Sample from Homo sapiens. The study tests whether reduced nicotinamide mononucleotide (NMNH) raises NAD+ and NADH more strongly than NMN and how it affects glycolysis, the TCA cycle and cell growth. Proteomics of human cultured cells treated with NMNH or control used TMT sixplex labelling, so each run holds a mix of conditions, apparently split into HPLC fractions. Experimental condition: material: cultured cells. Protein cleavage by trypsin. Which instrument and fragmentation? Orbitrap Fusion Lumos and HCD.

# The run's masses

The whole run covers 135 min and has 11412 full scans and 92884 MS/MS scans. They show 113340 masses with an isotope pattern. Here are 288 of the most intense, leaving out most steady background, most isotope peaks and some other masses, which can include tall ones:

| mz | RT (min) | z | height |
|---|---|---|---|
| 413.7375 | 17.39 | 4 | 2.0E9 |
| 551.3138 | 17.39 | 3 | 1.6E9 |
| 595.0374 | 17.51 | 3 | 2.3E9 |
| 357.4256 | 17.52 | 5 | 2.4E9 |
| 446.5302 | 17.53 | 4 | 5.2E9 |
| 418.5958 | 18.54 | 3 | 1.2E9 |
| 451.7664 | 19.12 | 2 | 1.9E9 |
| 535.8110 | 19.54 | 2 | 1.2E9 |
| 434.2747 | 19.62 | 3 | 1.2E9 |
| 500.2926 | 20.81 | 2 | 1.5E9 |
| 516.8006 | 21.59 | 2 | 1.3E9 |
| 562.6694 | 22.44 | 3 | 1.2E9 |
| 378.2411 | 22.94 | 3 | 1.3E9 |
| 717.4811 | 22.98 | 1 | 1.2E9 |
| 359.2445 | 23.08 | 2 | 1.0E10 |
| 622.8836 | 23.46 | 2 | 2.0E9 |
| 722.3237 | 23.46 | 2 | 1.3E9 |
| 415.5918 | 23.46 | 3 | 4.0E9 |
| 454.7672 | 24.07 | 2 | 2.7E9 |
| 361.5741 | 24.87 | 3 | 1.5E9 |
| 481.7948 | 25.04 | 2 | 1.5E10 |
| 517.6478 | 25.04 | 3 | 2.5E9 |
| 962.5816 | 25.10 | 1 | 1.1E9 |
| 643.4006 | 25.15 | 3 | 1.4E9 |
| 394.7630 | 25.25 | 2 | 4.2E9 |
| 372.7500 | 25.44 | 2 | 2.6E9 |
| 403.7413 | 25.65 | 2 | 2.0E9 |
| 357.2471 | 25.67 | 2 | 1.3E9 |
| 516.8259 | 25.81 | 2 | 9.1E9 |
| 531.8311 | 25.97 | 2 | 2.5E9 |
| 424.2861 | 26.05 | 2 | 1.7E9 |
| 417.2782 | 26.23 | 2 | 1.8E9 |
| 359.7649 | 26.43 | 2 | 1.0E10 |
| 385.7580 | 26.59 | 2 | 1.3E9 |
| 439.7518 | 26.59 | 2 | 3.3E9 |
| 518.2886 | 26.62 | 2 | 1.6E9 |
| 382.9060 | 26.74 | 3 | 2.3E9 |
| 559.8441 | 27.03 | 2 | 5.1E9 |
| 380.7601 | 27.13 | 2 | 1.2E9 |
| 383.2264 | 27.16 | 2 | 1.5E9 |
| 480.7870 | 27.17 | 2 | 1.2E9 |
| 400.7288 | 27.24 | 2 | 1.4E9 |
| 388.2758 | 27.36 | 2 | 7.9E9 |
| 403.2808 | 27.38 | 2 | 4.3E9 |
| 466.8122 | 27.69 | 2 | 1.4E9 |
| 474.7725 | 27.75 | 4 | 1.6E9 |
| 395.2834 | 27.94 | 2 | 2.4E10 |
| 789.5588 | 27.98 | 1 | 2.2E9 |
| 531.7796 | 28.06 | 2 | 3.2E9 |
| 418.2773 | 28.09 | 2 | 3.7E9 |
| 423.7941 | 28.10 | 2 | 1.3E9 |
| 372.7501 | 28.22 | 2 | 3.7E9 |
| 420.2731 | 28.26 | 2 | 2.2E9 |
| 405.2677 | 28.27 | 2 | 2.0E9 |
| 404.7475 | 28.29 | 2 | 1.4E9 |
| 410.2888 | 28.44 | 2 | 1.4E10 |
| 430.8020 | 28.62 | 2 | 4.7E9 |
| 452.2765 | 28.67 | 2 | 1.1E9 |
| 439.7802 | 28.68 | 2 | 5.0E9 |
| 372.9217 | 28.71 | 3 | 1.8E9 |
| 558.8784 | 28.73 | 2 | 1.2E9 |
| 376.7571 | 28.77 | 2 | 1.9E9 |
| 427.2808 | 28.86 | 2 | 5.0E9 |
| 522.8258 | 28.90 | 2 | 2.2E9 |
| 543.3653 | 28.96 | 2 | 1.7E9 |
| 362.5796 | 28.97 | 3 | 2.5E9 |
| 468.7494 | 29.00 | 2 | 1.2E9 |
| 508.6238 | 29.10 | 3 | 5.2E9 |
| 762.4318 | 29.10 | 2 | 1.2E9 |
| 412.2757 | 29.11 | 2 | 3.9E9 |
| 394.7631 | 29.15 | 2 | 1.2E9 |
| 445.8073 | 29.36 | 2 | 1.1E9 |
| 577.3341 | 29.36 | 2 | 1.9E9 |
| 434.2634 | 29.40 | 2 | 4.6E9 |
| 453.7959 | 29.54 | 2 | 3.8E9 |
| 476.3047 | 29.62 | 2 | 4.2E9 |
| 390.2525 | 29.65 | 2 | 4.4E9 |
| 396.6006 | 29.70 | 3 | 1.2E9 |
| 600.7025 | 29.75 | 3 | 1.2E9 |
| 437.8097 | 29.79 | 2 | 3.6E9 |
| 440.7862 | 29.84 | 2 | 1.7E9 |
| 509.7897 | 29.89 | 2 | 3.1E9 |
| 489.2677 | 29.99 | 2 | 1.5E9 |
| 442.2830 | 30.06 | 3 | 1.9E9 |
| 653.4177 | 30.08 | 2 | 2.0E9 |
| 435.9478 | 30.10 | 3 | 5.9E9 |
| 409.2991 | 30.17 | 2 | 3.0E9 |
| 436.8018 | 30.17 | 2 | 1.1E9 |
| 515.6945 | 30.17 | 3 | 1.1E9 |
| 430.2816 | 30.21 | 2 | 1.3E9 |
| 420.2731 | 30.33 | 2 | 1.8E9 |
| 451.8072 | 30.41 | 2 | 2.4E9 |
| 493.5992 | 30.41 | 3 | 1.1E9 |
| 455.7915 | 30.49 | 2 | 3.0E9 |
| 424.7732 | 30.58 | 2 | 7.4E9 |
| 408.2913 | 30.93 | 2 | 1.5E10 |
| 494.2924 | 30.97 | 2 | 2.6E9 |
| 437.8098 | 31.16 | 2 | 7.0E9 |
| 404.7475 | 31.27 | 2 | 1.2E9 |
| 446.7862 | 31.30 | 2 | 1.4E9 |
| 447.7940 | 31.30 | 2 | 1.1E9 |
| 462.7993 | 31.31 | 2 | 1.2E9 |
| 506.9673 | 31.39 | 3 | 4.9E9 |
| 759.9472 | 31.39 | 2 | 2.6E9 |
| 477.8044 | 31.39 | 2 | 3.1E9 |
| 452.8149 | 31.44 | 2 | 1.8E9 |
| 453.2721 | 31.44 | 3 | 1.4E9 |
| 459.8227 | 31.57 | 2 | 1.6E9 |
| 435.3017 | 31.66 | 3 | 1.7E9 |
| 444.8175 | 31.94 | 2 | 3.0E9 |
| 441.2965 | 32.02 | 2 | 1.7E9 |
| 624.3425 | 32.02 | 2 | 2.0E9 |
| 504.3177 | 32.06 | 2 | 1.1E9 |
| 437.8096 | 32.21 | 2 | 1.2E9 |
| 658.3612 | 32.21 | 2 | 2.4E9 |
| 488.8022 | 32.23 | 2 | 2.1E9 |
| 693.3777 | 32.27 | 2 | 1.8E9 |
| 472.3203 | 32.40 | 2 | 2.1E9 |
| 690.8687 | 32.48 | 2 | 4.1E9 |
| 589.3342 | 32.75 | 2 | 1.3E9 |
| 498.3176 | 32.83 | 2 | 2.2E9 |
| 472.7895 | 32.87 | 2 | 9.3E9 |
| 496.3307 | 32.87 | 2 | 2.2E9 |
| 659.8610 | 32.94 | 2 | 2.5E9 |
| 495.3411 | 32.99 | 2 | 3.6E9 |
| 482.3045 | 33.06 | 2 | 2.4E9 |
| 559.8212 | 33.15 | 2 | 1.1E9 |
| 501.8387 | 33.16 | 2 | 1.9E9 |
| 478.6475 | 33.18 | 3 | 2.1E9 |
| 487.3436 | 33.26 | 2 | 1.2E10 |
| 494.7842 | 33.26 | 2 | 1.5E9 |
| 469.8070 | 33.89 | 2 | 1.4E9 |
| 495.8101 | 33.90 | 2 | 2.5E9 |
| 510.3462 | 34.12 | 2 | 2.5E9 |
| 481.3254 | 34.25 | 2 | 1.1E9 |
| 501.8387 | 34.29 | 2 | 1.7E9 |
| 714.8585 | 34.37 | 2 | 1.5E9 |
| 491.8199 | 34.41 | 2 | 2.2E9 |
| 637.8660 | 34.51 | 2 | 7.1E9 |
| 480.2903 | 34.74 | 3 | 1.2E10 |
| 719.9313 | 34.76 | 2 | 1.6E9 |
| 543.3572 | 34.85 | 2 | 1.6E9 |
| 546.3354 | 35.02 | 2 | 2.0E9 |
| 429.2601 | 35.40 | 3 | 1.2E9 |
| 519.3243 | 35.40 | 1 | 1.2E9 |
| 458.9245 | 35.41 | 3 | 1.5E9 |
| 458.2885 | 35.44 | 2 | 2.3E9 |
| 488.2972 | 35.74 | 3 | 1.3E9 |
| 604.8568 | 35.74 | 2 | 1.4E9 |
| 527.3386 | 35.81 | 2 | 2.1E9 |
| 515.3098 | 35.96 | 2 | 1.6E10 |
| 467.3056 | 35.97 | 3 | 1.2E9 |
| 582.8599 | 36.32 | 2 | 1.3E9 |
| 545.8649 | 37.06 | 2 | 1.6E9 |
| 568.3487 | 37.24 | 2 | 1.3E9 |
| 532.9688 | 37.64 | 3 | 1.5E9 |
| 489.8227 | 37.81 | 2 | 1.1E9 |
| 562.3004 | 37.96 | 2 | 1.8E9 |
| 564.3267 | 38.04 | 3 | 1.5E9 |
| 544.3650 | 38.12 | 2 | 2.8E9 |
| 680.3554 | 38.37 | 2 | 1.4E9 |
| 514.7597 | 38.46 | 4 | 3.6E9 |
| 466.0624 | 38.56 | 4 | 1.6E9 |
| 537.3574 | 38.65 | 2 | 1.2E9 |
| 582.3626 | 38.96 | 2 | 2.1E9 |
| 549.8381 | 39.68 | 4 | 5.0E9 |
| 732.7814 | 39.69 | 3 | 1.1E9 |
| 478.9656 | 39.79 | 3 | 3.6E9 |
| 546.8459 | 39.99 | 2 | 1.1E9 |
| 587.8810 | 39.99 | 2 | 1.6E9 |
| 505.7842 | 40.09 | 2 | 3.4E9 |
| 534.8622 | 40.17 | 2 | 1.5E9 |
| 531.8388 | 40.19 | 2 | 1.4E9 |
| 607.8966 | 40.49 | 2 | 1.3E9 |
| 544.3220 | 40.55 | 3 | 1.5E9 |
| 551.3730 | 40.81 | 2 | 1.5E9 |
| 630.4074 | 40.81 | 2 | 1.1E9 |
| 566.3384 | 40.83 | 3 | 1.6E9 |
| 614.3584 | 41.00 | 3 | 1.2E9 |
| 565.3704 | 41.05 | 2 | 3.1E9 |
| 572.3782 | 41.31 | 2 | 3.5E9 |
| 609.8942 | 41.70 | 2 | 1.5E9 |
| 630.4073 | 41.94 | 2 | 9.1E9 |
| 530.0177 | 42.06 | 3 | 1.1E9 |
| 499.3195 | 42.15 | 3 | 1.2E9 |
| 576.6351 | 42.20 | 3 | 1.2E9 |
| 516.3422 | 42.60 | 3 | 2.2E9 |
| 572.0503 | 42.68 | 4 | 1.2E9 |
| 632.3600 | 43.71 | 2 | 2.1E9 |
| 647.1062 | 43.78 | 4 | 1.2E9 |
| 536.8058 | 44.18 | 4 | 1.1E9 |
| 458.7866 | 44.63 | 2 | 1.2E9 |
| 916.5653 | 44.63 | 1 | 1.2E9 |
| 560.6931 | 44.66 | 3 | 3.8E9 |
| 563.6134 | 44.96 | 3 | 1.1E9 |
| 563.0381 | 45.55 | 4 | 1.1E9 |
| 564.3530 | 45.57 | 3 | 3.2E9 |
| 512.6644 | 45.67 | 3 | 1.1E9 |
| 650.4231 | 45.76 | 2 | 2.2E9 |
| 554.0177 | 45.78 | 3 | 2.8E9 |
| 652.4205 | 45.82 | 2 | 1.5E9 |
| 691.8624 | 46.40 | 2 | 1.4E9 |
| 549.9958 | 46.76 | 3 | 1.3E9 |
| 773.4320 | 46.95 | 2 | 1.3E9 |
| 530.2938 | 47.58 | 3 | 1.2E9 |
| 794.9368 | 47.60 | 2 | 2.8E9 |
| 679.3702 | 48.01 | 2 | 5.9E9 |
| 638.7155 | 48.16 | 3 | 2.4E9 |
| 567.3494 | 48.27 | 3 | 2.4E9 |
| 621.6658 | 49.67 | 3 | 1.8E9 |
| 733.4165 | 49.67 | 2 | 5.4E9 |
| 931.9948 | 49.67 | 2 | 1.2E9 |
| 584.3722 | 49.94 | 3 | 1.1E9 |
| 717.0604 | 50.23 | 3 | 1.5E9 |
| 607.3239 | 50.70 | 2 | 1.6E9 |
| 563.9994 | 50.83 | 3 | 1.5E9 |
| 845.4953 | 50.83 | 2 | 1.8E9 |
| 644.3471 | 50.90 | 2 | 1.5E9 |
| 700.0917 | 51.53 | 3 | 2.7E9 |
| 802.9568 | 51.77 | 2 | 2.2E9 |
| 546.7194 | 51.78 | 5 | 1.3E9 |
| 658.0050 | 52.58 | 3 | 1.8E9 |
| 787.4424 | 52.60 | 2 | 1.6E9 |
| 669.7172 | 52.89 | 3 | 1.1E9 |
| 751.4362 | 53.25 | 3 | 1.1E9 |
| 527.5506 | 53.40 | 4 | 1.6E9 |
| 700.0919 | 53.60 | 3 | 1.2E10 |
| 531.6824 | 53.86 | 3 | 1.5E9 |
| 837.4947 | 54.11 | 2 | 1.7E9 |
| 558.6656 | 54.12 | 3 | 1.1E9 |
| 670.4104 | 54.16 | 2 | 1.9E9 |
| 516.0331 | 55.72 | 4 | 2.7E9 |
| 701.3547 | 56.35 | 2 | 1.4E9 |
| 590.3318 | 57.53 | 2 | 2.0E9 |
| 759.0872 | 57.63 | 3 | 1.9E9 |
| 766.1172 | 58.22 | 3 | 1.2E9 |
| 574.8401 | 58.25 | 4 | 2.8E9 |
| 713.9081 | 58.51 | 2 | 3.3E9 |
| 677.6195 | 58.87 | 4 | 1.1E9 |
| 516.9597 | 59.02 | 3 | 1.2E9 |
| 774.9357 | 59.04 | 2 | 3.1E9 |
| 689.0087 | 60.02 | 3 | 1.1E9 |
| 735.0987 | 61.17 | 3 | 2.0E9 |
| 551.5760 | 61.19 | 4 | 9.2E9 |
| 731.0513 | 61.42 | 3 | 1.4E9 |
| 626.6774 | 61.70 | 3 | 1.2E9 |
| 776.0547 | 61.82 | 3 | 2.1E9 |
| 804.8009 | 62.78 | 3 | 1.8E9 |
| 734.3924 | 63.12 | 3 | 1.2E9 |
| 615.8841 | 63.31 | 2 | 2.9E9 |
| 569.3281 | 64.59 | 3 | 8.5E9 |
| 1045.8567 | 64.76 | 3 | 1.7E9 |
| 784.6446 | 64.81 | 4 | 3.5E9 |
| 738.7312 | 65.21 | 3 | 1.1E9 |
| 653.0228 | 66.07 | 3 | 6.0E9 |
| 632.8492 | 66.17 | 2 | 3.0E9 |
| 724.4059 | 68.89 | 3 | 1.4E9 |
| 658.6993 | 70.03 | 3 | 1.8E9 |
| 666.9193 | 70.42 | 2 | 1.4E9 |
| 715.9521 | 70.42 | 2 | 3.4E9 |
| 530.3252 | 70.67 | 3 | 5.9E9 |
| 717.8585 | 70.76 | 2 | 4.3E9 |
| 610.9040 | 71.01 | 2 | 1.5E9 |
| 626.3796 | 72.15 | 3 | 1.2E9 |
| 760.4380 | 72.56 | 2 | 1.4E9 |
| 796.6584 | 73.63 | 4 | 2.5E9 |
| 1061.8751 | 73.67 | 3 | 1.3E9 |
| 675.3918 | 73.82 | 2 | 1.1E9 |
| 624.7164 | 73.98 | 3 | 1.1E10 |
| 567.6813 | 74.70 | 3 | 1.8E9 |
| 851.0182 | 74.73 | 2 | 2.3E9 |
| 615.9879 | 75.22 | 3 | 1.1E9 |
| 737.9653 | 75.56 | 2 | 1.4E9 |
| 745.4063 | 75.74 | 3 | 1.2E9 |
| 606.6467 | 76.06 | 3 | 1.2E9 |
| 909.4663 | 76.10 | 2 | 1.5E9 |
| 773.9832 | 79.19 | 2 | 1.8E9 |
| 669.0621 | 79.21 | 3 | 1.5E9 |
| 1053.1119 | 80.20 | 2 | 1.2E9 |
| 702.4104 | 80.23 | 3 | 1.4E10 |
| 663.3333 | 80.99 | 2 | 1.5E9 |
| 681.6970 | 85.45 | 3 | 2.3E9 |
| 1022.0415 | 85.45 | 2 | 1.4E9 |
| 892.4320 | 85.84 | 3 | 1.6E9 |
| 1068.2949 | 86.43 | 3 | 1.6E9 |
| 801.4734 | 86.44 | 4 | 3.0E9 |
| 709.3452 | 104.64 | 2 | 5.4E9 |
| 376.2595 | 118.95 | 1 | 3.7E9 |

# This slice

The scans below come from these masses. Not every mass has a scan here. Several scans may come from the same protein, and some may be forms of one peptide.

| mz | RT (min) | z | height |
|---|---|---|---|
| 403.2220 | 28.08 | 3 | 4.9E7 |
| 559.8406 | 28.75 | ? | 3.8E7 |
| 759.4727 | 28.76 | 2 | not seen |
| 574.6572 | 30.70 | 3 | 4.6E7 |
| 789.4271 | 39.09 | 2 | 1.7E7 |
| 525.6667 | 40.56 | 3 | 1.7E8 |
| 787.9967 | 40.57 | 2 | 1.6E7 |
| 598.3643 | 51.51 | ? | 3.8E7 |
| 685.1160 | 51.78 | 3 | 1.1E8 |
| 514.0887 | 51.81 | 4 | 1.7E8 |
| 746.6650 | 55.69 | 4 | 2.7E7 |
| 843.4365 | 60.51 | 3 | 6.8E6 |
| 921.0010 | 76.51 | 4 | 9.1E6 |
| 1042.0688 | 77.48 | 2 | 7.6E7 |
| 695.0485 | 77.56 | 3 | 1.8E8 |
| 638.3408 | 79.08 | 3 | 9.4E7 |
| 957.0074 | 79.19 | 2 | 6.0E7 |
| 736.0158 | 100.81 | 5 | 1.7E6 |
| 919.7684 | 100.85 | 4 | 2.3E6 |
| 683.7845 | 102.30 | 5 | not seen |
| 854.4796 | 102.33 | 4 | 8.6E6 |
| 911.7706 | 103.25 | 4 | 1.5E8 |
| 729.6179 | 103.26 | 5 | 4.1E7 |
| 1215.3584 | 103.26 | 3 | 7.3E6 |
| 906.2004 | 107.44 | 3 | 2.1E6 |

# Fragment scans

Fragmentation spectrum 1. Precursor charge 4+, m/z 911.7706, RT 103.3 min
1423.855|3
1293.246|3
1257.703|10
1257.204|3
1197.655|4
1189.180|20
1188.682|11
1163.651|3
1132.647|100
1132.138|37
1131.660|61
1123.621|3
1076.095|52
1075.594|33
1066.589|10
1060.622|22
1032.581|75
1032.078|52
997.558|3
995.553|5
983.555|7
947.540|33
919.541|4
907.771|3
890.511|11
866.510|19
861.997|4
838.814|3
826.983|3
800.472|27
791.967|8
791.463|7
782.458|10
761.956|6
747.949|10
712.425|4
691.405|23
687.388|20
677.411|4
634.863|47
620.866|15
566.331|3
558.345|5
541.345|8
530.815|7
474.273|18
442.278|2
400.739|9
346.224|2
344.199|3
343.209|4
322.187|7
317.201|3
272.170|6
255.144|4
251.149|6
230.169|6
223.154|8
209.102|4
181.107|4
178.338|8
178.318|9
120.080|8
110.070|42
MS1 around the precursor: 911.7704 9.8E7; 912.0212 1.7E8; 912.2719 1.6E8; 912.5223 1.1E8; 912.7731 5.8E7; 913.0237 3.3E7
Match: (tmt)-SLQELFLAHILSPWGAEVK(tmt)AEPVEVVAPR, probability 99%
What each peak is:
y17^2+ 13C	1032.58
b8	1131.66
y17^2+	1032.08
y18^2+ 13C	1076.10
b9^2+	634.86
imm. H	110.07
y19^2+	1132.14
b6	947.54
y18^2+	1075.59
b5	800.47
b10^2+	691.41
b7	1060.62
y20^2+ 13C	1189.18
b4	687.39
y8	866.51
y15^2+	890.51
y20^2+	1188.68
b11^2+	747.95
b5-H2O	782.46
y10	1066.59
imm. F	120.08
y5	541.35
int HI-CO	223.15
b12^2+ 13C	791.97
y16^2+	983.56
int LAH	322.19
b12^2+	791.46
intact tag	230.17
y12^2+	761.96
int HI	251.15
y2	272.17
y9	995.55
b3	558.35
int AH-CO	181.11
int AH	209.10
a6	919.54
y3	343.21
y14^2+	862.00
y11^2+	712.43
y2-NH3	255.14
y11	1423.86
b1	317.20
y21^2+	1257.20
y19-NH3^2+	1123.62
y4	442.28

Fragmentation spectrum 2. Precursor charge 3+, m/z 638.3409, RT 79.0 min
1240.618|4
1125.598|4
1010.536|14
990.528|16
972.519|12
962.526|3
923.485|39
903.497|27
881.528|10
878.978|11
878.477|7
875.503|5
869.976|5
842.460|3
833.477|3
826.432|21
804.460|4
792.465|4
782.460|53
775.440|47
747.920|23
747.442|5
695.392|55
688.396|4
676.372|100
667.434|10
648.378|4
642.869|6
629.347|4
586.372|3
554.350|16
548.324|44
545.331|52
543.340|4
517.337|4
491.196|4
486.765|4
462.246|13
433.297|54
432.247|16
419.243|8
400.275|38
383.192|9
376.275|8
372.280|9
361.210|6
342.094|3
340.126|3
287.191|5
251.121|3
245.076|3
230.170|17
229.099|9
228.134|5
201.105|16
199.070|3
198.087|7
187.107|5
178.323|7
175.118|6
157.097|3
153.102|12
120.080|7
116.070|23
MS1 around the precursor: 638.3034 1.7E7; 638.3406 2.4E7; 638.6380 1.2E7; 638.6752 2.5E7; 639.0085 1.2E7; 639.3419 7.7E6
Match: (tmt)-MAIMVQSPMFDGK(tmt), probability 99%
What each peak is:
b4	676.37
y4	695.39
y2	433.30
b3	545.33
b5	775.44
y3	548.32
y6	923.49
b6	903.50
y5	826.43
intact tag	230.17
int PM-CO	201.11
b2	432.25
b7	990.53
y6^2+	462.25
b7-H2O	972.52
int PM	229.10
y1	376.28
imm. F	120.08
b1	361.21
a5	747.44
a6	875.50
int VQ	228.13
a3	517.34
int PMFD	491.20
a4	648.38
Probable second peptide in the scan: (tmt)-GIPGLDVEDDEEGGGGAP (3+), giving y1 116.07, y2 187.11, b2 400.28, b4 554.35, b5 667.43, b6 782.46, b7 881.53, b9 1125.60, b10 1240.62

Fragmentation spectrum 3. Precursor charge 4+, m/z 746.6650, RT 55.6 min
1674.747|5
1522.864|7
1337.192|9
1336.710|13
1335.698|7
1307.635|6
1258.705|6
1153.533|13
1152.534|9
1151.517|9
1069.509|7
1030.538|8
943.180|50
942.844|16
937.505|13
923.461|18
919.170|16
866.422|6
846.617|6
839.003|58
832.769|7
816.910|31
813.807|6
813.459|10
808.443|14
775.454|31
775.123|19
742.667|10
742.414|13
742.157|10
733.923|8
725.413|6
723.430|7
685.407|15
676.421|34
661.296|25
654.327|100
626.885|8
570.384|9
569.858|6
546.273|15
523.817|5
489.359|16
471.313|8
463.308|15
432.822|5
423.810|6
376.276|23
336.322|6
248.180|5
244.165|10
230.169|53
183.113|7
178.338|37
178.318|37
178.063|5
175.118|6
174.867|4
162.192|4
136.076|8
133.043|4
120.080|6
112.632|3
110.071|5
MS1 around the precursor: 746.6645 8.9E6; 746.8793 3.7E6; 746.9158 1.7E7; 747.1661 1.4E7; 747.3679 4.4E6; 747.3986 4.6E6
Match: (tmt)-GGSDDSSK(tmt)DPIDVNYEK(tmt)LK(tmt), probability 99%
What each peak is:
b9^2+	654.33
y10^2+	839.00
intact tag	230.17
y7^2+	676.42
b12^2+	816.91
y14^3+ 13C	775.45
b5	661.30
y1	376.28
y14^3+	775.12
b14^2+	923.46
y2	489.36
b4	546.27
parent-NH3^4+	742.41
y15^3+	813.46
parent-H2O^4+	742.16
parent-NH3^4+ 13C	742.67
imm. Y	136.08
y6^2+	626.89
y8^2+	733.92
b16^2+	1069.51
y8-NH3^2+	725.41
y3	846.62
y5^2+	569.86
y3^2+	423.81
b9	1307.64

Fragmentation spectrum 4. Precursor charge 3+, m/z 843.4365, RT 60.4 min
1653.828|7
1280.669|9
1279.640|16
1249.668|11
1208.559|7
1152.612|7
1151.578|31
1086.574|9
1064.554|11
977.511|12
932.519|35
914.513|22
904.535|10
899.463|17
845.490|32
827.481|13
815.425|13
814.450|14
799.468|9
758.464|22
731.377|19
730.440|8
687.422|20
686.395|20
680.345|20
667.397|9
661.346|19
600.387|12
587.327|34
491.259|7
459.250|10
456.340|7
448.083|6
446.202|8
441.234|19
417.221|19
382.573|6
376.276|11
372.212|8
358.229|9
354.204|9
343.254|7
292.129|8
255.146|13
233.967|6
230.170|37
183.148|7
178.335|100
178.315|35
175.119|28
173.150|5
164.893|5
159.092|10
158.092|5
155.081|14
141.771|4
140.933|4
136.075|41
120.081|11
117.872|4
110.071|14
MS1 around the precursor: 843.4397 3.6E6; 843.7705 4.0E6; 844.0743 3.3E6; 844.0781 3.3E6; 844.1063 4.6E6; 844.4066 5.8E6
Match: (tmt)-LLGSSASSPGYQSSYQVGINQR, probability 99%
What each peak is:
imm. Y	136.08
intact tag	230.17
b8	932.52
y5	587.33
b7	845.49
y10	1151.58
y1	175.12
b6	758.46
b8-H2O	914.51
b5	687.42
y6	686.40
y3	417.22
y11	1279.64
y7	814.45
int PG	155.08
b7-H2O	827.48
y8	977.51
b4	600.39
y9	1064.55
b11	1249.67
a8	904.54
int PGYQ	446.20
int YQ	292.13
b1	343.25
b2	456.34
y1-NH3	158.09

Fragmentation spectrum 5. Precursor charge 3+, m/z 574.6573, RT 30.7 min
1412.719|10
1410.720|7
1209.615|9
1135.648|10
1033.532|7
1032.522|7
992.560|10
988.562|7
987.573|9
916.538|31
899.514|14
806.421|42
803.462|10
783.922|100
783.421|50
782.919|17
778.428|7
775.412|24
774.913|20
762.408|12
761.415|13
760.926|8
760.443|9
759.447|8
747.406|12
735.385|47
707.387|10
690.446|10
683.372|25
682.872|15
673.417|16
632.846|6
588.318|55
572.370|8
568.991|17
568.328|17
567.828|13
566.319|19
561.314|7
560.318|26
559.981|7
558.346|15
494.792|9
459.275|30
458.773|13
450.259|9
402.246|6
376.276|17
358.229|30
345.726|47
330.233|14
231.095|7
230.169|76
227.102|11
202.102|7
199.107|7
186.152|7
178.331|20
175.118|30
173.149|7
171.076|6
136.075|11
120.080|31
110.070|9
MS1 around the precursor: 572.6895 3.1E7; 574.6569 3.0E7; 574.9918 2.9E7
Match: (tmt)-QTEFAPETGK(tmt)R, probability 99%
What each peak is:
intact tag	230.17
b3	588.32
y4^2+	345.73
b4	735.39
b5	806.42
imm. F	120.08
y6	916.54
b1	358.23
y1	175.12
b2	459.28
a3	560.32
y10^2+ 13C	683.37
y8^2+ 13C	568.33
y4-NH3	673.42
y10^2+	682.87
y6-NH3	899.51
a1	330.23
y8^2+	567.83
y6^2+	458.77
int PE	227.10
y4	690.45
a4	707.39
y6-NH3^2+	450.26
y7	987.57
y3-NH3	572.37
a5	778.43
b7 13C	1033.53
int PE-CO	199.11
int TE	231.10
b7	1032.52

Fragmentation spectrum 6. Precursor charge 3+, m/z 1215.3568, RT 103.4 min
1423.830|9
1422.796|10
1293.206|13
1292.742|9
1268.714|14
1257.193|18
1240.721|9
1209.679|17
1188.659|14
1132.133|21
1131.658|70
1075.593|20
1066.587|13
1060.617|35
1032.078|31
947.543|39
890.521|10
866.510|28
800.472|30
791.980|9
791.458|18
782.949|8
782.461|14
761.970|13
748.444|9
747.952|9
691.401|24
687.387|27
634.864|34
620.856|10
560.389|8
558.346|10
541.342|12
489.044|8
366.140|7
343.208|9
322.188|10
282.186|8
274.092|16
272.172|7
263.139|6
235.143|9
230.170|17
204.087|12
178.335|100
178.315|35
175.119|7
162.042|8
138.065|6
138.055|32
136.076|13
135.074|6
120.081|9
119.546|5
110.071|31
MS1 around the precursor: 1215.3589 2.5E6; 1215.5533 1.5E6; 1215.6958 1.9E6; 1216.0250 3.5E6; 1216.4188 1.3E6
The same neutral mass as scan 1, in a different charge state and at about the same time. The peaks in common include scan 1's y11, y12^2+, y15^2+, y17^2+, y18^2+, y19^2+, y20^2+ and y21^2+.
Match: (tmt)-SLQELFLAHILSPWGAEVK(tmt)AEPVEVVAPR, probability 99%
What each peak is:
b8	1131.66
b6	947.54
b7	1060.62
b9^2+	634.86
y17^2+	1032.08
imm. H	110.07
b5	800.47
y8	866.51
b4	687.39
b10^2+	691.40
y19^2+	1132.13
y18^2+	1075.59
y21^2+	1257.19
b12^2+	791.46
intact tag	230.17
parent-NH3^3+	1209.68
y20^2+	1188.66
b9	1268.71
b5-H2O	782.46
y12^2+	761.97
y10	1066.59
y5	541.34
b3	558.35
int LAH	322.19
y15^2+	890.52
y24^2+	1422.80
imm. F	120.08
a9	1240.72
b11^2+	747.95
y11	1423.83
y3	343.21
y22^2+	1292.74
b12-NH3^2+	782.95
y2	272.17
y1	175.12

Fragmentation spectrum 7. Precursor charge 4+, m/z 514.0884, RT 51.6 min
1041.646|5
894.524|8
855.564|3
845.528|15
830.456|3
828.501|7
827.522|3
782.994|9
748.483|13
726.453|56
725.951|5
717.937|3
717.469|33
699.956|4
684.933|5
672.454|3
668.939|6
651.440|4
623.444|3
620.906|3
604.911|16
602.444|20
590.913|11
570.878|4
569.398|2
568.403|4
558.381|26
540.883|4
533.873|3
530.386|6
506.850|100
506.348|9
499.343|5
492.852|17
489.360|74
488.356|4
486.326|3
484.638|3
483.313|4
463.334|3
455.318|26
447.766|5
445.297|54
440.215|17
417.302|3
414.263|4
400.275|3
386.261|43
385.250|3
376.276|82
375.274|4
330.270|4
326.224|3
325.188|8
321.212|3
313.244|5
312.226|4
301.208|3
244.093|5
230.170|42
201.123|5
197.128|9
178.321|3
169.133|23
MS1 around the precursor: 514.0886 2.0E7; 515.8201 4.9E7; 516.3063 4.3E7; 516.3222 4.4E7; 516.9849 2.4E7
Match: SK(tmt)LPK(tmt)PVQDLIK(tmt), probability 99%
What each peak is:
b5^2+	506.85
y1	376.28
y2	489.36
b9^2+	726.45
b2	445.30
intact tag	230.17
y4	717.47
int PK(tmt)	455.32
b3	558.38
int PV-CO	169.13
y3	602.44
int PVQD	440.22
b7^2+	604.91
y5	845.53
y9^2+	748.48
b10^2+	782.99
int PV	197.13
int PK(tmt)PVQD	894.52
int PVQ	325.19
y5-NH3	828.50
b8^2+	668.94
a3	530.39
y7	1041.65
int QD	244.09
y5-H2O^2+	414.26
int PK(tmt)PV	651.44
int K(tmt)LP	568.40
y8^2+	699.96
a2	417.30
y5-H2O	827.52
b9^3+	484.64
b9-NH3^2+	717.94

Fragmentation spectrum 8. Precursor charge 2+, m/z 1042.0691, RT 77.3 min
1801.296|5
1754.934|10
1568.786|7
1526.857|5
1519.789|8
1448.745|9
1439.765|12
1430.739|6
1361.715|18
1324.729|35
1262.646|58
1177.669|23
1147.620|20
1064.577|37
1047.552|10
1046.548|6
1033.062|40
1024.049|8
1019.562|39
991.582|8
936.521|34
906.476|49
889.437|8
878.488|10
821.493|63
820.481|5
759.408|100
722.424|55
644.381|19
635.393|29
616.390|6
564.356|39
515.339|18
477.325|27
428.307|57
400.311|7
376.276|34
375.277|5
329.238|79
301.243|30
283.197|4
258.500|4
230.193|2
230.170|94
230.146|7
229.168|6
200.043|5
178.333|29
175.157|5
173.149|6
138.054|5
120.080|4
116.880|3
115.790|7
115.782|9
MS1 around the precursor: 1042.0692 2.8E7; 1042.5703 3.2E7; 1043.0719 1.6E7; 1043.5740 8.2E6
Match: (tmt)-VVSEDFLQDVSASTK(tmt), probability 99%
What each peak is:
b5	759.41
intact tag	230.17
b1	329.24
y6	821.49
b9	1262.65
b2	428.31
y5	722.42
b6	906.48
parent-H2O^2+	1033.06
b7	1019.56
y3	564.36
y8	1064.58
y10	1324.73
y1	376.28
y7	936.52
a1	301.24
y4	635.39
y2	477.33
y9	1177.67
b8	1147.62
b4	644.38
b3	515.34
b10	1361.72
y11	1439.77
y8-NH3	1047.55
a6	878.49
b11	1448.75
b12	1519.79
a2	400.31
b11-H2O	1430.74
a4	616.39
imm. F	120.08

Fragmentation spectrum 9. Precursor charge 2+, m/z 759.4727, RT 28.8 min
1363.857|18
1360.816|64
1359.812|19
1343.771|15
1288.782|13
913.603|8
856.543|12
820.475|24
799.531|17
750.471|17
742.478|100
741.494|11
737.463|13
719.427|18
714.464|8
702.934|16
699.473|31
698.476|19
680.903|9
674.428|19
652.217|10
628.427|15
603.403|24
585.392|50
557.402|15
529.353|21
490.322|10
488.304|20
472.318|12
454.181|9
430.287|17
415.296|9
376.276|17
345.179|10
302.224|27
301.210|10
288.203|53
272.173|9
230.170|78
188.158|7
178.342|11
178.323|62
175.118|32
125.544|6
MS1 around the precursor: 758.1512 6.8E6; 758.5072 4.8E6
Match: LGGK(tmt)LTGTANK(tmt), probability 99%
What each peak is:
intact tag	230.17
b4	585.39
y6	820.48
y9^2+	674.43
b5	698.48
y5	719.43
b6	799.53
parent-H2O^2+	750.47
y1	376.28
y10^2+	702.93
a4	557.40
b7	856.54
y2	490.32

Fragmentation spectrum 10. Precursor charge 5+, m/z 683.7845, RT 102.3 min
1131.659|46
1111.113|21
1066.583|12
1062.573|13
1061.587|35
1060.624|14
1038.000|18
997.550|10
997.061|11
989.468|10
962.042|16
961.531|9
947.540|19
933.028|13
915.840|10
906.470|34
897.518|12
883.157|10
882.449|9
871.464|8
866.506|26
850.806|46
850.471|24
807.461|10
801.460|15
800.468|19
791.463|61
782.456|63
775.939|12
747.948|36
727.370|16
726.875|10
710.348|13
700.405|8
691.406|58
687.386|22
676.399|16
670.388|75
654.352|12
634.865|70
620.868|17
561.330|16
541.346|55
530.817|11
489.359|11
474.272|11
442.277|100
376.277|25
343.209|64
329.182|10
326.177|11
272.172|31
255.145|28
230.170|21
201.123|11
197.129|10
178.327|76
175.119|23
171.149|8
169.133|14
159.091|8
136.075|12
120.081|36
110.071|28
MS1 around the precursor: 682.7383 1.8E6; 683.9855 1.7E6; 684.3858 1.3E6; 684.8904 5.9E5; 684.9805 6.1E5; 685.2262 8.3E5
Relative to scan 6, the neutral mass is about 229.16 Da lighter. The peaks in common include scan 6's y1, y2, y3, y5, y8 and y10. Moved by the same mass: scan 6's b3 to 329.18.
Match: SLQELFLAHILSPWGAEVK(tmt)AEPVEVVAPR, probability 90%
What each peak is:
y4	442.28
y6	670.39
y3	343.21
y5	541.35
b21^3+ 13C	850.81
imm. F	120.08
y2	272.17
imm. H	110.07
y2-NH3	255.15
y8	866.51
b21^3+	850.47
y1	175.12
intact tag	230.17
y10	1066.58
b2	201.12
b20^3+	807.46
b3	329.18
b23^3+	915.84
imm. W	159.09

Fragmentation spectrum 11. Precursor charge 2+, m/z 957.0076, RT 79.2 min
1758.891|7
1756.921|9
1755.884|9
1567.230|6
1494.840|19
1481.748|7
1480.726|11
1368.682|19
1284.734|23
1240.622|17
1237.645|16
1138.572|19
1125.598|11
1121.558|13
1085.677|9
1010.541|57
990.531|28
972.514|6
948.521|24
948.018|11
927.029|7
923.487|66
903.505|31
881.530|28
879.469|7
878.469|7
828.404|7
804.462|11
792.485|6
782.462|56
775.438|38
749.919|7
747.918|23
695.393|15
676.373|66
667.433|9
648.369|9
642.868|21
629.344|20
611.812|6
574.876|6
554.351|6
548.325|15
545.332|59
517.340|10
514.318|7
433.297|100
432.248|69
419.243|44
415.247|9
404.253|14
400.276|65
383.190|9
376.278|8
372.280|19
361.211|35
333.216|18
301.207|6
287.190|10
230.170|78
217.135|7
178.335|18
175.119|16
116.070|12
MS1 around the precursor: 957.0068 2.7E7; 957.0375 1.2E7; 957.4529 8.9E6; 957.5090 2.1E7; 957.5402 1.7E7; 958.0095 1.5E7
The same neutral mass as scan 2, in a different charge state and at about the same time. The peaks in common include scan 2's b5, b6, b7, y1, y2, y3, y4 and y6.
Match: (tmt)-MAIMVQSPMFDGK(tmt), probability 99%
What each peak is:
y2	433.30
intact tag	230.17
b2	432.25
b4	676.37
y6	923.49
b3	545.33
b5	775.44
b1	361.21
b6	903.51
b7	990.53
y10	1368.68
y8	1138.57
a1	333.22
y9	1237.65
y3	548.33
y4	695.39
a2	404.25
y8-NH3	1121.56
b11	1480.73
a3	517.34
y1	376.28
b7-H2O	972.51
Probable second peptide in the scan: (tmt)-GIPGLDVEDDEEGGGGAP (2+), giving y1 116.07, b2 400.28, b4 554.35, b5 667.43, b6 782.46, b7 881.53, b9 1125.60, b10 1240.62

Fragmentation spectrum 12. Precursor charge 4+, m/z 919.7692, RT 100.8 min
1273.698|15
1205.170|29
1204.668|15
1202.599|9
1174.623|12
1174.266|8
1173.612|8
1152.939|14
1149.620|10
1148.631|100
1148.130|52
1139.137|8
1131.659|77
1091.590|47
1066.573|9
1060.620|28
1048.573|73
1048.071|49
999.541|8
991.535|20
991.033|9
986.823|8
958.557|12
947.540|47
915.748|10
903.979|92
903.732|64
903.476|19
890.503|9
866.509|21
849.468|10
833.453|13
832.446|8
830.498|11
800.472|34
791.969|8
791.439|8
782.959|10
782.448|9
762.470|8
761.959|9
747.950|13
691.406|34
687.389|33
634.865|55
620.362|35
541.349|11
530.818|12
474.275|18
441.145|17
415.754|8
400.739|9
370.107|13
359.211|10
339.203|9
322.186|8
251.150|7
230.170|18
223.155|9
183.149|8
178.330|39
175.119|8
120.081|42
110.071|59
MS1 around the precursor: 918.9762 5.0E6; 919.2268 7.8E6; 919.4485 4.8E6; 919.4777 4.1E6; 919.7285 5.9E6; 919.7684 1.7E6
Against scan 1, the neutral mass is about 31.99 Da heavier. Recurring here: scan 1's b8, b9^2+, b10^2+, b11^2+, y5, y8, y12^2+ and y15^2+. Moved by the same mass, divided by the ion's charge: that scan's y16^2+ to 999.54, y17^2+ to 1048.07, y18^2+ to 1091.59, y19^2+ to 1148.13, y20^2+ to 1204.67.
Match: (tmt)-SLQELFLAHILSPW(diox)GAEVK(tmt)AEPVEVVAPR, probability 85%; alternatively none of these, probability 15%
What each peak is:
y19^2+ 13C	1148.63
b8	1131.66
y10-H2O	1048.57
imm. H	110.07
b9^2+	634.87
y19^2+	1148.13
y17^2+	1048.07
b6	947.54
y18^2+	1091.59
imm. F	120.08
b10^2+	691.41
b5	800.47
b4	687.39
y20^2+ 13C	1205.17
b7	1060.62
y8	866.51
y16-NH3^2+ 13C	991.54
intact tag	230.17
y20^2+	1204.67
b11^2+	747.95
y5	541.35
b12-NH3^2+	782.96
y16-NH3^2+	991.03
y12^2+	761.96
y15^2+	890.50
int HI-CO	223.16
int LAH	322.19
y1	175.12
y16^2+	999.54
y19-H2O^2+	1139.14
int HI	251.15

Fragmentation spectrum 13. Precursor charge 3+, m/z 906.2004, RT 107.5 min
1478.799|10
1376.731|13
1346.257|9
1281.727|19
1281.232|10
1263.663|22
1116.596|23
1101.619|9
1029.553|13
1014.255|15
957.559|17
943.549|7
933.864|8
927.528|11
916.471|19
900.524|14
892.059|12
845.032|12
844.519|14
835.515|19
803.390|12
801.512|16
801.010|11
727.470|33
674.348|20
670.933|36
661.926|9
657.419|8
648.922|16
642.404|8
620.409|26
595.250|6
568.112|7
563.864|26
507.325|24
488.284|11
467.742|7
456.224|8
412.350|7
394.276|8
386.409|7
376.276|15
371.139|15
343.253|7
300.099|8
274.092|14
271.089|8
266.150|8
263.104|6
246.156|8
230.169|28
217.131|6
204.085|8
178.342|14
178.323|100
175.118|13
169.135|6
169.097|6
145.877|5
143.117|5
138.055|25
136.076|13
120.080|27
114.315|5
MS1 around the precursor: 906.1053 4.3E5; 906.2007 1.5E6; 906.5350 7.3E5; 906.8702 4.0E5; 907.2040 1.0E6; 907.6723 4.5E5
Match: (tmt)-LSK(tmt)PELLTLFSILEGELEAR, probability 99%
What each peak is:
b8^2+	670.93
b9^2+	727.47
intact tag	230.17
imm. F	120.08
b7^2+	620.41
b6^2+	563.86
b5^2+	507.33
y10	1116.60
y11	1263.66
y6	674.35
y8	916.47
b11-H2O^2+	835.52
b10^2+ 13C	801.51
b11^2+	844.52
parent-NH3^3+	900.52
y12	1376.73
y1	175.12
y9	1029.55
b12-H2O^2+	892.06
y7	803.39
y4	488.28
b10^2+	801.01
b8-H2O^2+	661.93
y2	246.16
b3^2+	394.28
b1	343.25

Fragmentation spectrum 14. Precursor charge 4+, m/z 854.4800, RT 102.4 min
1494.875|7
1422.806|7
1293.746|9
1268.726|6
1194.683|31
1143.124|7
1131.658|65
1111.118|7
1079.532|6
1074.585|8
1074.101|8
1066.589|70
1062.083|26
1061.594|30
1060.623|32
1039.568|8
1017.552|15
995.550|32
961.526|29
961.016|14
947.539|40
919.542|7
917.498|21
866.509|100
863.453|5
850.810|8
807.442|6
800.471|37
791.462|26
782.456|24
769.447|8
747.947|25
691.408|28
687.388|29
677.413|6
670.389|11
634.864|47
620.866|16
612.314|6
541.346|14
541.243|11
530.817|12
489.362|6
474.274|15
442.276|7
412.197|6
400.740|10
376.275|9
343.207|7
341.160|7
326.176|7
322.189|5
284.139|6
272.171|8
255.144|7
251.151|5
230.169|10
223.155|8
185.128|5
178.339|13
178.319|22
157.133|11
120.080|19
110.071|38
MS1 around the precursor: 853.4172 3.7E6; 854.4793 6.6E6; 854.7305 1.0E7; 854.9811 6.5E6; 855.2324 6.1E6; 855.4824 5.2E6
Same neutral mass as scan 10, at another charge and at about the same time. Recurring here: scan 10's b20^3+, y2, y3, y4, y5, y6, y8 and y10.
Match: SLQELFLAHILSPWGAEVK(tmt)AEPVEVVAPR, probability 90%
What each peak is:
y8	866.51
y10	1066.59
imm. H	110.07
y9	995.55
imm. F	120.08
y5	541.35
int PWGAE	541.24
y6	670.39
intact tag	230.17
y7	769.45
b9	1039.57
y2	272.17
y3	343.21
int PWG	341.16
y3-NH3	326.18
y2-NH3	255.14
y24^2+	1422.81
y4	442.28
int PWGA	412.20
b20^3+	807.44
int LAH	322.19

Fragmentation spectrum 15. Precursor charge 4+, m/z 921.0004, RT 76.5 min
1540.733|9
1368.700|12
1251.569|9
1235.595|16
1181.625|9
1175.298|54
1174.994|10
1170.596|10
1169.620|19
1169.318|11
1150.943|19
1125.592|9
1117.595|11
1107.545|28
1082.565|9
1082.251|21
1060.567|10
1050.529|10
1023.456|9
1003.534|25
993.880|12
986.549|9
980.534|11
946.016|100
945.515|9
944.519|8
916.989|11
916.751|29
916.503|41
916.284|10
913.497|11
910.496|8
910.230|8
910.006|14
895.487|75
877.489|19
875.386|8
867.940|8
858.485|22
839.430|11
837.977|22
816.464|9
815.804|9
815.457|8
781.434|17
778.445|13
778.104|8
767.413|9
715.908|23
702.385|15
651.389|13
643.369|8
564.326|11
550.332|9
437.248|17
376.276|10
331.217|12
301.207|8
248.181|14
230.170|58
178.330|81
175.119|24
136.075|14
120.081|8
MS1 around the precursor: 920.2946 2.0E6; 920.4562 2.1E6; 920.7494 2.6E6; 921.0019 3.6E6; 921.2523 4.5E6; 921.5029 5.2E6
Match: (tmt)-TIEELEK(tmt)EMLN(deam)GQK(tmt)LQGPQTSAEVYR with an M+1 precursor, probability 90%
What each peak is:
y15^2+	946.02
b11^2+	895.49
intact tag	230.17
parent-NH3^4+	916.50
parent-NH3^4+ 13C	916.75
y10	1107.55
y16^2+	1003.53
y1	175.12
b8^2+	715.91
b10^2+	837.98
b16^3+	858.49
b17^3+	877.49
b9^2+	781.43
y3	437.25
y11	1235.60
b4	702.39
imm. Y	136.08
b14^3+ 13C	778.45
b7^2+	651.39
b1	331.22
b25^3+	1169.32
y9	1050.53
y18^2+	1125.59
b5 13C	816.46
b15^3+	815.80
b6 13C	945.52
b6	944.52
b14^3+	778.10
b5	815.46

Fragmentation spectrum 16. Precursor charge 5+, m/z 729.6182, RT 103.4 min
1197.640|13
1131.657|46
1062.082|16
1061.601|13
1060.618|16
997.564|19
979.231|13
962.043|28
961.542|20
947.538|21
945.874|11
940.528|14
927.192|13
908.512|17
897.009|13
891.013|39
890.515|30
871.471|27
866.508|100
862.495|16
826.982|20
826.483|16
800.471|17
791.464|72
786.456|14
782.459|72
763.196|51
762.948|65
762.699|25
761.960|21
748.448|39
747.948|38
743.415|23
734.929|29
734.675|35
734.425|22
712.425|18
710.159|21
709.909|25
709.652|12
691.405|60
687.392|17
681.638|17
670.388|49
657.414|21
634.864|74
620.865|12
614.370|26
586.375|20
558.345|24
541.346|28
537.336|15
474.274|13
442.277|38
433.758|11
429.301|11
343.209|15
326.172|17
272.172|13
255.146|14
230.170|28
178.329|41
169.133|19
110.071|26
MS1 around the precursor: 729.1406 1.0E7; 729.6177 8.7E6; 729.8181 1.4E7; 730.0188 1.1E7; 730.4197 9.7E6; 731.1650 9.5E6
Same neutral mass as scan 1, at another charge and at about the same time. The peaks in common include that scan's y2, y3, y4, y5, y8, y11^2+, y12^2+ and y15^2+.
Match: (tmt)-SLQELFLAHILSPWGAEVK(tmt)AEPVEVVAPR, probability 99%
What each peak is:
y8	866.51
b9^2+	634.86
b5-H2O	782.46
b12^2+	791.46
b10^2+	691.41
y6	670.39
b8	1131.66
y15^2+ 13C	891.01
b11^2+ 13C	748.45
y4	442.28
b11^2+	747.95
y15^2+	890.52
y5	541.35
intact tag	230.17
b15^2+ 13C	962.04
imm. H	110.07
b3	558.35
b6	947.54
int AEVK(tmt)	657.41
y12^2+	761.96
y13^2+ 13C	826.98
int EVK(tmt)	586.38
b15^2+	961.54
y11^2+	712.43
b5	800.47
b4	687.39
int EPV	326.17
b7	1060.62
y13^2+	826.48
y3	343.21
y2-NH3	255.15
y2	272.17
int K(tmt)A	429.30
y8^2+	433.76

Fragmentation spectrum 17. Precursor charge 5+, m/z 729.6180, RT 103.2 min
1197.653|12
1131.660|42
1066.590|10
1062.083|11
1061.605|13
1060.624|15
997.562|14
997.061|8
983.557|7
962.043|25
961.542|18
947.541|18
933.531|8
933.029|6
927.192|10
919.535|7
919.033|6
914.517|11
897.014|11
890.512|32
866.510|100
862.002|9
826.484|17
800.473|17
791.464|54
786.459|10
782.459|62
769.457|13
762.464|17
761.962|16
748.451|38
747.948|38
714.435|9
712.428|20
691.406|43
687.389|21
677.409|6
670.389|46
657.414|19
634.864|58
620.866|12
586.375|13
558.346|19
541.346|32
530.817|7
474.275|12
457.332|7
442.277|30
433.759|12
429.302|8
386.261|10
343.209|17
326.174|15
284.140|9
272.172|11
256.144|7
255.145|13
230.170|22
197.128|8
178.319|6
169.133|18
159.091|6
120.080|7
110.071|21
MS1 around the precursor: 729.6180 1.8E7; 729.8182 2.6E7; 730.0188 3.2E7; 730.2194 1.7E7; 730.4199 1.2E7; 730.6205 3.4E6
The same neutral mass as scan 1, in a different charge state and at about the same time. Shared peaks include scan 1's y5, y8, y10, y11^2+, y12^2+, y14^2+, y15^2+ and y16^2+.
Match: (tmt)-SLQELFLAHILSPWGAEVK(tmt)AEPVEVVAPR, probability 99%
What each peak is:
y8	866.51
b5-H2O	782.46
b9^2+	634.86
b12^2+	791.46
y6	670.39
b10^2+	691.41
b8	1131.66
b11^2+ 13C	748.45
b11^2+	747.95
y5	541.35
y15^2+	890.51
y4	442.28
b15^2+ 13C	962.04
intact tag	230.17
b4	687.39
imm. H	110.07
y11^2+	712.43
b3	558.35
int AEVK(tmt)	657.41
b6	947.54
int PV-CO	169.13
b15^2+	961.54
y13^2+	826.48
y3	343.21
b5	800.47
y12^2+ 13C	762.46
y12^2+	761.96
b7	1060.62
int EPV	326.17
b16^2+ 13C	997.56
y7	769.46
y2-NH3	255.15
int EVK(tmt)	586.38
y8^2+	433.76
y2	272.17
y10	1066.59
int PW	284.14
y14^2+	862.00
int K(tmt)A	429.30
b14^2+ 13C	933.53
int PV	197.13
b16^2+	997.06
imm. F	120.08
y16^2+	983.56
int PW-CO	256.14
int VK(tmt)	457.33
imm. W	159.09
b14^2+	933.03

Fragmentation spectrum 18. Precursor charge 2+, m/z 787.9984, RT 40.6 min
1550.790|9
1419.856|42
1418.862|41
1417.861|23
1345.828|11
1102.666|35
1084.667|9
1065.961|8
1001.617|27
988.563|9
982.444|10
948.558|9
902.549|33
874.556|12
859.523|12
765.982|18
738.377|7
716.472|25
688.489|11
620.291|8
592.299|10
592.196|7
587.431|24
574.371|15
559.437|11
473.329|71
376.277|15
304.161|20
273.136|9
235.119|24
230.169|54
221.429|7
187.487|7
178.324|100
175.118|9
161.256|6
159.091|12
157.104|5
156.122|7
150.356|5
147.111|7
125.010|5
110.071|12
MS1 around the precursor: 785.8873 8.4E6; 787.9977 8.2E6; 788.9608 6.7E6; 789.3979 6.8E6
Match: (tmt)-K(tmt)EWVTPK(tmt), probability 99%
What each peak is:
y2	473.33
intact tag	230.17
b5	1102.67
b3	902.55
b4	1001.62
b2	716.47
b1	587.43
y3	574.37
y1	376.28
y5	859.52
a3	874.56
imm. W	159.09
a1	559.44
y6	988.56
b5-H2O	1084.67

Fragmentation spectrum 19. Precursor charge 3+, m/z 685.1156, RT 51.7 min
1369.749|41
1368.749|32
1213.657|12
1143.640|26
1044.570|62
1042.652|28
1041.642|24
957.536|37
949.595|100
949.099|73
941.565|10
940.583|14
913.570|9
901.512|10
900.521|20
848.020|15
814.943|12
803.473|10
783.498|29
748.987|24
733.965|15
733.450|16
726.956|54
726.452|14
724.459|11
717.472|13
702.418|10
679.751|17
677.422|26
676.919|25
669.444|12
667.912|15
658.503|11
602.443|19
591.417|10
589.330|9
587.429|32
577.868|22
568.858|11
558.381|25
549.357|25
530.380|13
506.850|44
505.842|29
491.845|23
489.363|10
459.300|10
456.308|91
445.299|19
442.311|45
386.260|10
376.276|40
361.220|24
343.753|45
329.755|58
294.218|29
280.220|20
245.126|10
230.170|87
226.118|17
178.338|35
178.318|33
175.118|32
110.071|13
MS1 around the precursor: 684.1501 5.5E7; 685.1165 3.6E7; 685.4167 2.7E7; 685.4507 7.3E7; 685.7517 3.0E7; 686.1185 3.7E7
Same neutral mass as scan 7, in a different charge state and at about the same time. The peaks in common include that scan's b3, b5^2+, b9^2+, y1, y2, y3, y4 and y7.
Match: SK(tmt)LPK(tmt)PVQDLIK(tmt), probability 90%
What each peak is:
intact tag	230.17
b5^2+	506.85
y1	376.28
y7 13C	1042.65
b3	558.38
y7	1041.64
b2	445.30
y3	602.44
b9^2+	726.45
a3	530.38
y4	717.47
y2	489.36

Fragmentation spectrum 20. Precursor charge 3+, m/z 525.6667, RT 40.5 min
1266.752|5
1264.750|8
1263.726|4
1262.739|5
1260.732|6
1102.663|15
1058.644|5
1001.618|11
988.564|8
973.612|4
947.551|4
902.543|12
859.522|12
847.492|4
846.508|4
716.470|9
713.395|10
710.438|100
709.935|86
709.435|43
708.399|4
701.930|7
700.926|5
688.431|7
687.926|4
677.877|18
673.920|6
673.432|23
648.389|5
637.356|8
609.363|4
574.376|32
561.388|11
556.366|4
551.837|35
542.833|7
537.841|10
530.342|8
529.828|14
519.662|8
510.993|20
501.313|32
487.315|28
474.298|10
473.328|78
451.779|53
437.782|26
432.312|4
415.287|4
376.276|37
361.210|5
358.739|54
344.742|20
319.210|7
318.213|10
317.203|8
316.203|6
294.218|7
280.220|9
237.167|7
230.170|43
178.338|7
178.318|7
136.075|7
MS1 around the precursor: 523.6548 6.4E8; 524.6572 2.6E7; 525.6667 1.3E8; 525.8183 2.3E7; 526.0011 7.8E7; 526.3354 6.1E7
The same neutral mass as scan 18, at another charge and at about the same time. Recurring here: scan 18's b3, b4, b5, y1, y2, y3, y5 and y6.
Match: (tmt)-K(tmt)EWVTPK(tmt), probability 99%
What each peak is:
y2	473.33
b2^2+	358.74
b3^2+	451.78
intact tag	230.17
y1	376.28
b5^2+	551.84
b4^2+	501.31
y3	574.38
b5	1102.66
b3	902.54
y5	859.52
b4	1001.62
b2	716.47
parent-H2O^3+	519.66
y6	988.56
y2^2+	237.17
b5-H2O^2+	542.83
b1^2+	294.22
y3-H2O	556.37

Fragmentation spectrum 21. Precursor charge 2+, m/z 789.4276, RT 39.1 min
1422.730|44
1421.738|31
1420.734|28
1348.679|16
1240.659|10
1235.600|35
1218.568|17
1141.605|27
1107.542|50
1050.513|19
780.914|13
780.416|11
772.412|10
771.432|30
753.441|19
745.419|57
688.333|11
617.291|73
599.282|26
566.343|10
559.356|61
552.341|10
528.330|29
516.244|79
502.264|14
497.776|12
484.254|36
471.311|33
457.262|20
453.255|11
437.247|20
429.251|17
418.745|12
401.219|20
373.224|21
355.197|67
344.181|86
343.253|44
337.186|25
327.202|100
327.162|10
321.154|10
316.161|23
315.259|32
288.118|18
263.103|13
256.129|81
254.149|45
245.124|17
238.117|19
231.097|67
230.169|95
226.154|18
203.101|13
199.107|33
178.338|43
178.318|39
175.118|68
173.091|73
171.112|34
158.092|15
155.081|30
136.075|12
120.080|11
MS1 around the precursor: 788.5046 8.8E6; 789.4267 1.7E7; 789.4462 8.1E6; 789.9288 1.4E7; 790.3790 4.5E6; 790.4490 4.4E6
Match: (tmt)-LQGPQTSAEVYR, probability 99%
What each peak is:
intact tag	230.17
y1	175.12
y10	1107.54
b1	343.25
y11	1235.60
b2	471.31
a1	315.26
b3	528.33
b9	1141.61
y3	437.25
b5	753.44
y9	1050.51
int SAE	288.12
y11-NH3	1218.57
y1-NH3	158.09
parent-NH3^2+	780.91
imm. Y	136.08
parent-H2O^2+	780.42
b10	1240.66
int PQT	327.16
y2-NH3	321.15

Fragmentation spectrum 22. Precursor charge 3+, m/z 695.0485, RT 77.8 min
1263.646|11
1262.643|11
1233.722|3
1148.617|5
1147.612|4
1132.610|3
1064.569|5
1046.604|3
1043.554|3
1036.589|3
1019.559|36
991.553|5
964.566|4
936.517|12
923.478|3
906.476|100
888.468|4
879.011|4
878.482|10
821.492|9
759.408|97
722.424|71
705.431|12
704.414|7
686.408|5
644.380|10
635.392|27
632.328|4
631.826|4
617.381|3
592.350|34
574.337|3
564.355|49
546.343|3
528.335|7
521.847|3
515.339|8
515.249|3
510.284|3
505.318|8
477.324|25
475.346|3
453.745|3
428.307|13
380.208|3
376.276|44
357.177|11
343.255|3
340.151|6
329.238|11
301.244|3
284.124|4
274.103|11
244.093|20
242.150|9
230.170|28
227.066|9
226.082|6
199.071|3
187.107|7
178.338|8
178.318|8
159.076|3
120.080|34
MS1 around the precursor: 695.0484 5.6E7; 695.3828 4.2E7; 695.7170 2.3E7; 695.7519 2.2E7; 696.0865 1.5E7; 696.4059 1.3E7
Same neutral mass as scan 8, in a different charge state and at about the same time. Recurring here: scan 8's y1, y2, y3, y4, y5, y6, y7 and y8.
Match: (tmt)-VVSEDFLQDVSASTK(tmt), probability 99%
What each peak is:
b6	906.48
b5	759.41
y5	722.42
y3	564.36
y1	376.28
b7	1019.56
imm. F	120.08
intact tag	230.17
y4	635.39
y2	477.32
int QD	244.09
b2	428.31
y7	936.52
int LQD	357.18
b1	329.24
b9 13C	1263.65
b9	1262.64
b4	644.38
a6	878.48
y6	821.49
int LQ	242.15
b3	515.34
y5-H2O	704.41
int VS	187.11
b8 13C	1148.62
y8	1064.57
b8	1147.61
b6-H2O	888.47
y4-H2O	617.38
int SA	159.08
a1	301.24
y3-H2O	546.34

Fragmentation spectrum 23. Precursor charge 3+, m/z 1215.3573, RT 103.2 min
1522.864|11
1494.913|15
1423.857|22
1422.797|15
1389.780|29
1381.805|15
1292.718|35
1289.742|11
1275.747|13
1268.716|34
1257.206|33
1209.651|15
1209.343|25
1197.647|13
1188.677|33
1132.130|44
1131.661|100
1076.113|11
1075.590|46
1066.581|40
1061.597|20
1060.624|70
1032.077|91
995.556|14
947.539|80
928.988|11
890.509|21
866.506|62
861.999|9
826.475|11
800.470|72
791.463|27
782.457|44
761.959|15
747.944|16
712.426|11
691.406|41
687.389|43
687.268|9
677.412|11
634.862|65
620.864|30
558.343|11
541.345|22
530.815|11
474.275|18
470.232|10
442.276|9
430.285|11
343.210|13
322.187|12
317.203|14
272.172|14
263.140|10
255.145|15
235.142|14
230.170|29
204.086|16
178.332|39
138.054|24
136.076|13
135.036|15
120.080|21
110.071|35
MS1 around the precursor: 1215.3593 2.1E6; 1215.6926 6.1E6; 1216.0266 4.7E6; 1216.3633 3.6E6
Same precursor as scan 6 and at about the same time. Shared peaks include scan 6's y15^2+, y17^2+, y18^2+, y19^2+, y20^2+, y21^2+, y22^2+ and y24^2+.
Match: (tmt)-SLQELFLAHILSPWGAEVK(tmt)AEPVEVVAPR, probability 99%
What each peak is:
b8	1131.66
y17^2+	1032.08
b6	947.54
b5	800.47
b7	1060.62
b9^2+	634.86
y8	866.51
y18^2+	1075.59
y19^2+	1132.13
b5-H2O	782.46
b4	687.39
b10^2+	691.41
y10	1066.58
imm. H	110.07
y22^2+	1292.72
b9	1268.72
y21^2+	1257.21
y20^2+	1188.68
b21^2+	1389.78
intact tag	230.17
b12^2+	791.46
parent-H2O^3+	1209.34
y5	541.35
y11	1423.86
imm. F	120.08
y15^2+	890.51
b11^2+	747.94
b10	1381.81
y2-NH3	255.15
y24^2+	1422.80
y12^2+	761.96
y9	995.56
y2	272.17
b1	317.20
y3	343.21
int LAH	322.19
b2	430.29
y13^2+	826.48
b3	558.34
b19^2+	1289.74
y11^2+	712.43
y4	442.28
y14^2+	862.00

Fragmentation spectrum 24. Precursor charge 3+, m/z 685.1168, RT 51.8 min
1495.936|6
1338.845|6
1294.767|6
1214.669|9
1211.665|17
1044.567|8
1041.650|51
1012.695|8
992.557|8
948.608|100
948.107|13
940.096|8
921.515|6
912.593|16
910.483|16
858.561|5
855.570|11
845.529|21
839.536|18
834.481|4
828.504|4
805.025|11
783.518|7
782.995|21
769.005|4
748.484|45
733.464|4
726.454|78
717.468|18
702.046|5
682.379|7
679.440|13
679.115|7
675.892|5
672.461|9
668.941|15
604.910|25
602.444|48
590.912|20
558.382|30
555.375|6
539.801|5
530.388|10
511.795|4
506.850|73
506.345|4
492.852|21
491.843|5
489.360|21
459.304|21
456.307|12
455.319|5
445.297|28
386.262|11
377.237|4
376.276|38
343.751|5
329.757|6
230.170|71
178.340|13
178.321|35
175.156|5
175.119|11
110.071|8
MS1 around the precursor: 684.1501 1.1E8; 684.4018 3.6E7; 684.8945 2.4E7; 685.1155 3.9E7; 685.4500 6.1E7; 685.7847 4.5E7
The same precursor as scan 19 and at about the same time. Recurring here: that scan's b3, b5^2+, b9^2+, y1, y2, y3, y4 and y7.
Match: SK(tmt)LPK(tmt)PVQDLIK(tmt), probability 99%
What each peak is:
b9^2+	726.45
b5^2+	506.85
intact tag	230.17
y7	1041.65
y3	602.44
y9^2+	748.48
y1	376.28
b3	558.38
b2	445.30
b7^2+	604.91
y5	845.53
b10^2+	783.00
y2	489.36
y4	717.47
b11^2+	839.54
b8^2+	668.94
parent-NH3^3+	679.44
y10^2+	805.03
a3	530.39
b5	1012.70
parent-H2O^3+	679.12
b6^2+	555.38
int PK(tmt)	455.32
y5-NH3	828.50

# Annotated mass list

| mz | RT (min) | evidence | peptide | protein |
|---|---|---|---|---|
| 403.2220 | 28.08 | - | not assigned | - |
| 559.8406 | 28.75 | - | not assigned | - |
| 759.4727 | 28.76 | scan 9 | LGGK(tmt)LTGTANK(tmt) | PARP1 |
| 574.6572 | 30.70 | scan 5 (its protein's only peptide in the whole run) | (tmt)-QTEFAPETGK(tmt)R | ARL14EP (rests on one peptide) |
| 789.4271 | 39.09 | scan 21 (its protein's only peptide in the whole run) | (tmt)-LQGPQTSAEVYR | GPD1L (rests on one peptide) |
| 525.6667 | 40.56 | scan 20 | (tmt)-K(tmt)EWVTPK(tmt) | PARP1 |
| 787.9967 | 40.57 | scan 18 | (tmt)-K(tmt)EWVTPK(tmt) | PARP1 |
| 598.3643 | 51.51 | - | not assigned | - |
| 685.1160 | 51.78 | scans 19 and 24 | SK(tmt)LPK(tmt)PVQDLIK(tmt) | PARP1 |
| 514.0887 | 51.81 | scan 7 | SK(tmt)LPK(tmt)PVQDLIK(tmt) | PARP1 |
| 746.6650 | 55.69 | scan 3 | (tmt)-GGSDDSSK(tmt)DPIDVNYEK(tmt)LK(tmt) | PARP1 |
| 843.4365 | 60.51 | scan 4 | (tmt)-LLGSSASSPGYQSSYQVGINQR | CTTNBP2NL |
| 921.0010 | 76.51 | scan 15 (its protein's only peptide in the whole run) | (tmt)-TIEELEK(tmt)EMLN(deam)GQK(tmt)LQGPQTSAEVYR with an M+1 precursor | GPD1L (rests on one peptide) |
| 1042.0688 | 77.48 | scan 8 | (tmt)-VVSEDFLQDVSASTK(tmt) | PARP1 |
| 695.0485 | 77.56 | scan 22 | (tmt)-VVSEDFLQDVSASTK(tmt) | PARP1 |
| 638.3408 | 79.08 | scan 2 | (tmt)-MAIMVQSPMFDGK(tmt) | PARP1 |
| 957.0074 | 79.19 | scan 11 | (tmt)-MAIMVQSPMFDGK(tmt) | PARP1 |
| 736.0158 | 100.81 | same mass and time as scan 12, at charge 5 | (tmt)-SLQELFLAHILSPW(diox)GAEVK(tmt)AEPVEVVAPR | PARP1 |
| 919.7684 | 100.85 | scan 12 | (tmt)-SLQELFLAHILSPW(diox)GAEVK(tmt)AEPVEVVAPR | PARP1 |
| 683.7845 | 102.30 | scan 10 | SLQELFLAHILSPWGAEVK(tmt)AEPVEVVAPR | PARP1 |
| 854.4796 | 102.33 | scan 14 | SLQELFLAHILSPWGAEVK(tmt)AEPVEVVAPR | PARP1 |
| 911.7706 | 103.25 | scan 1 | (tmt)-SLQELFLAHILSPWGAEVK(tmt)AEPVEVVAPR | PARP1 |
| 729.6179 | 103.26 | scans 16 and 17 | (tmt)-SLQELFLAHILSPWGAEVK(tmt)AEPVEVVAPR | PARP1 |
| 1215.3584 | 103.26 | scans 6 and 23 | (tmt)-SLQELFLAHILSPWGAEVK(tmt)AEPVEVVAPR | PARP1 |
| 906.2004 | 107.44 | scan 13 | (tmt)-LSK(tmt)PELLTLFSILEGELEAR | CTTNBP2NL |

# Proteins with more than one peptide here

- Scans 1, 2, 3, 6, 7, 8, 9, 10, 11, 12, 14, 16, 17, 18, 19, 20, 22, 23 and 24: 7 peptides of Poly [ADP-ribose] polymerase 1 (PARP1, P09874). These scans cover residues 35-47, 331-337, 415-425, 453-496, 663-674 and 780-798 of its 1014 residues.
- Scans 4 and 13: 2 peptides of CTTNBP2 N-terminal-like protein (CTTNBP2NL, Q9P2B4). These scans cover residues 6-25 and 437-458 of its 639 residues.
- Scans 15 and 21: 2 peptides of Glycerol-3-phosphate dehydrogenase 1-like protein (GPD1L, Q8N335). These scans cover residues 285-310 of its 351 residues.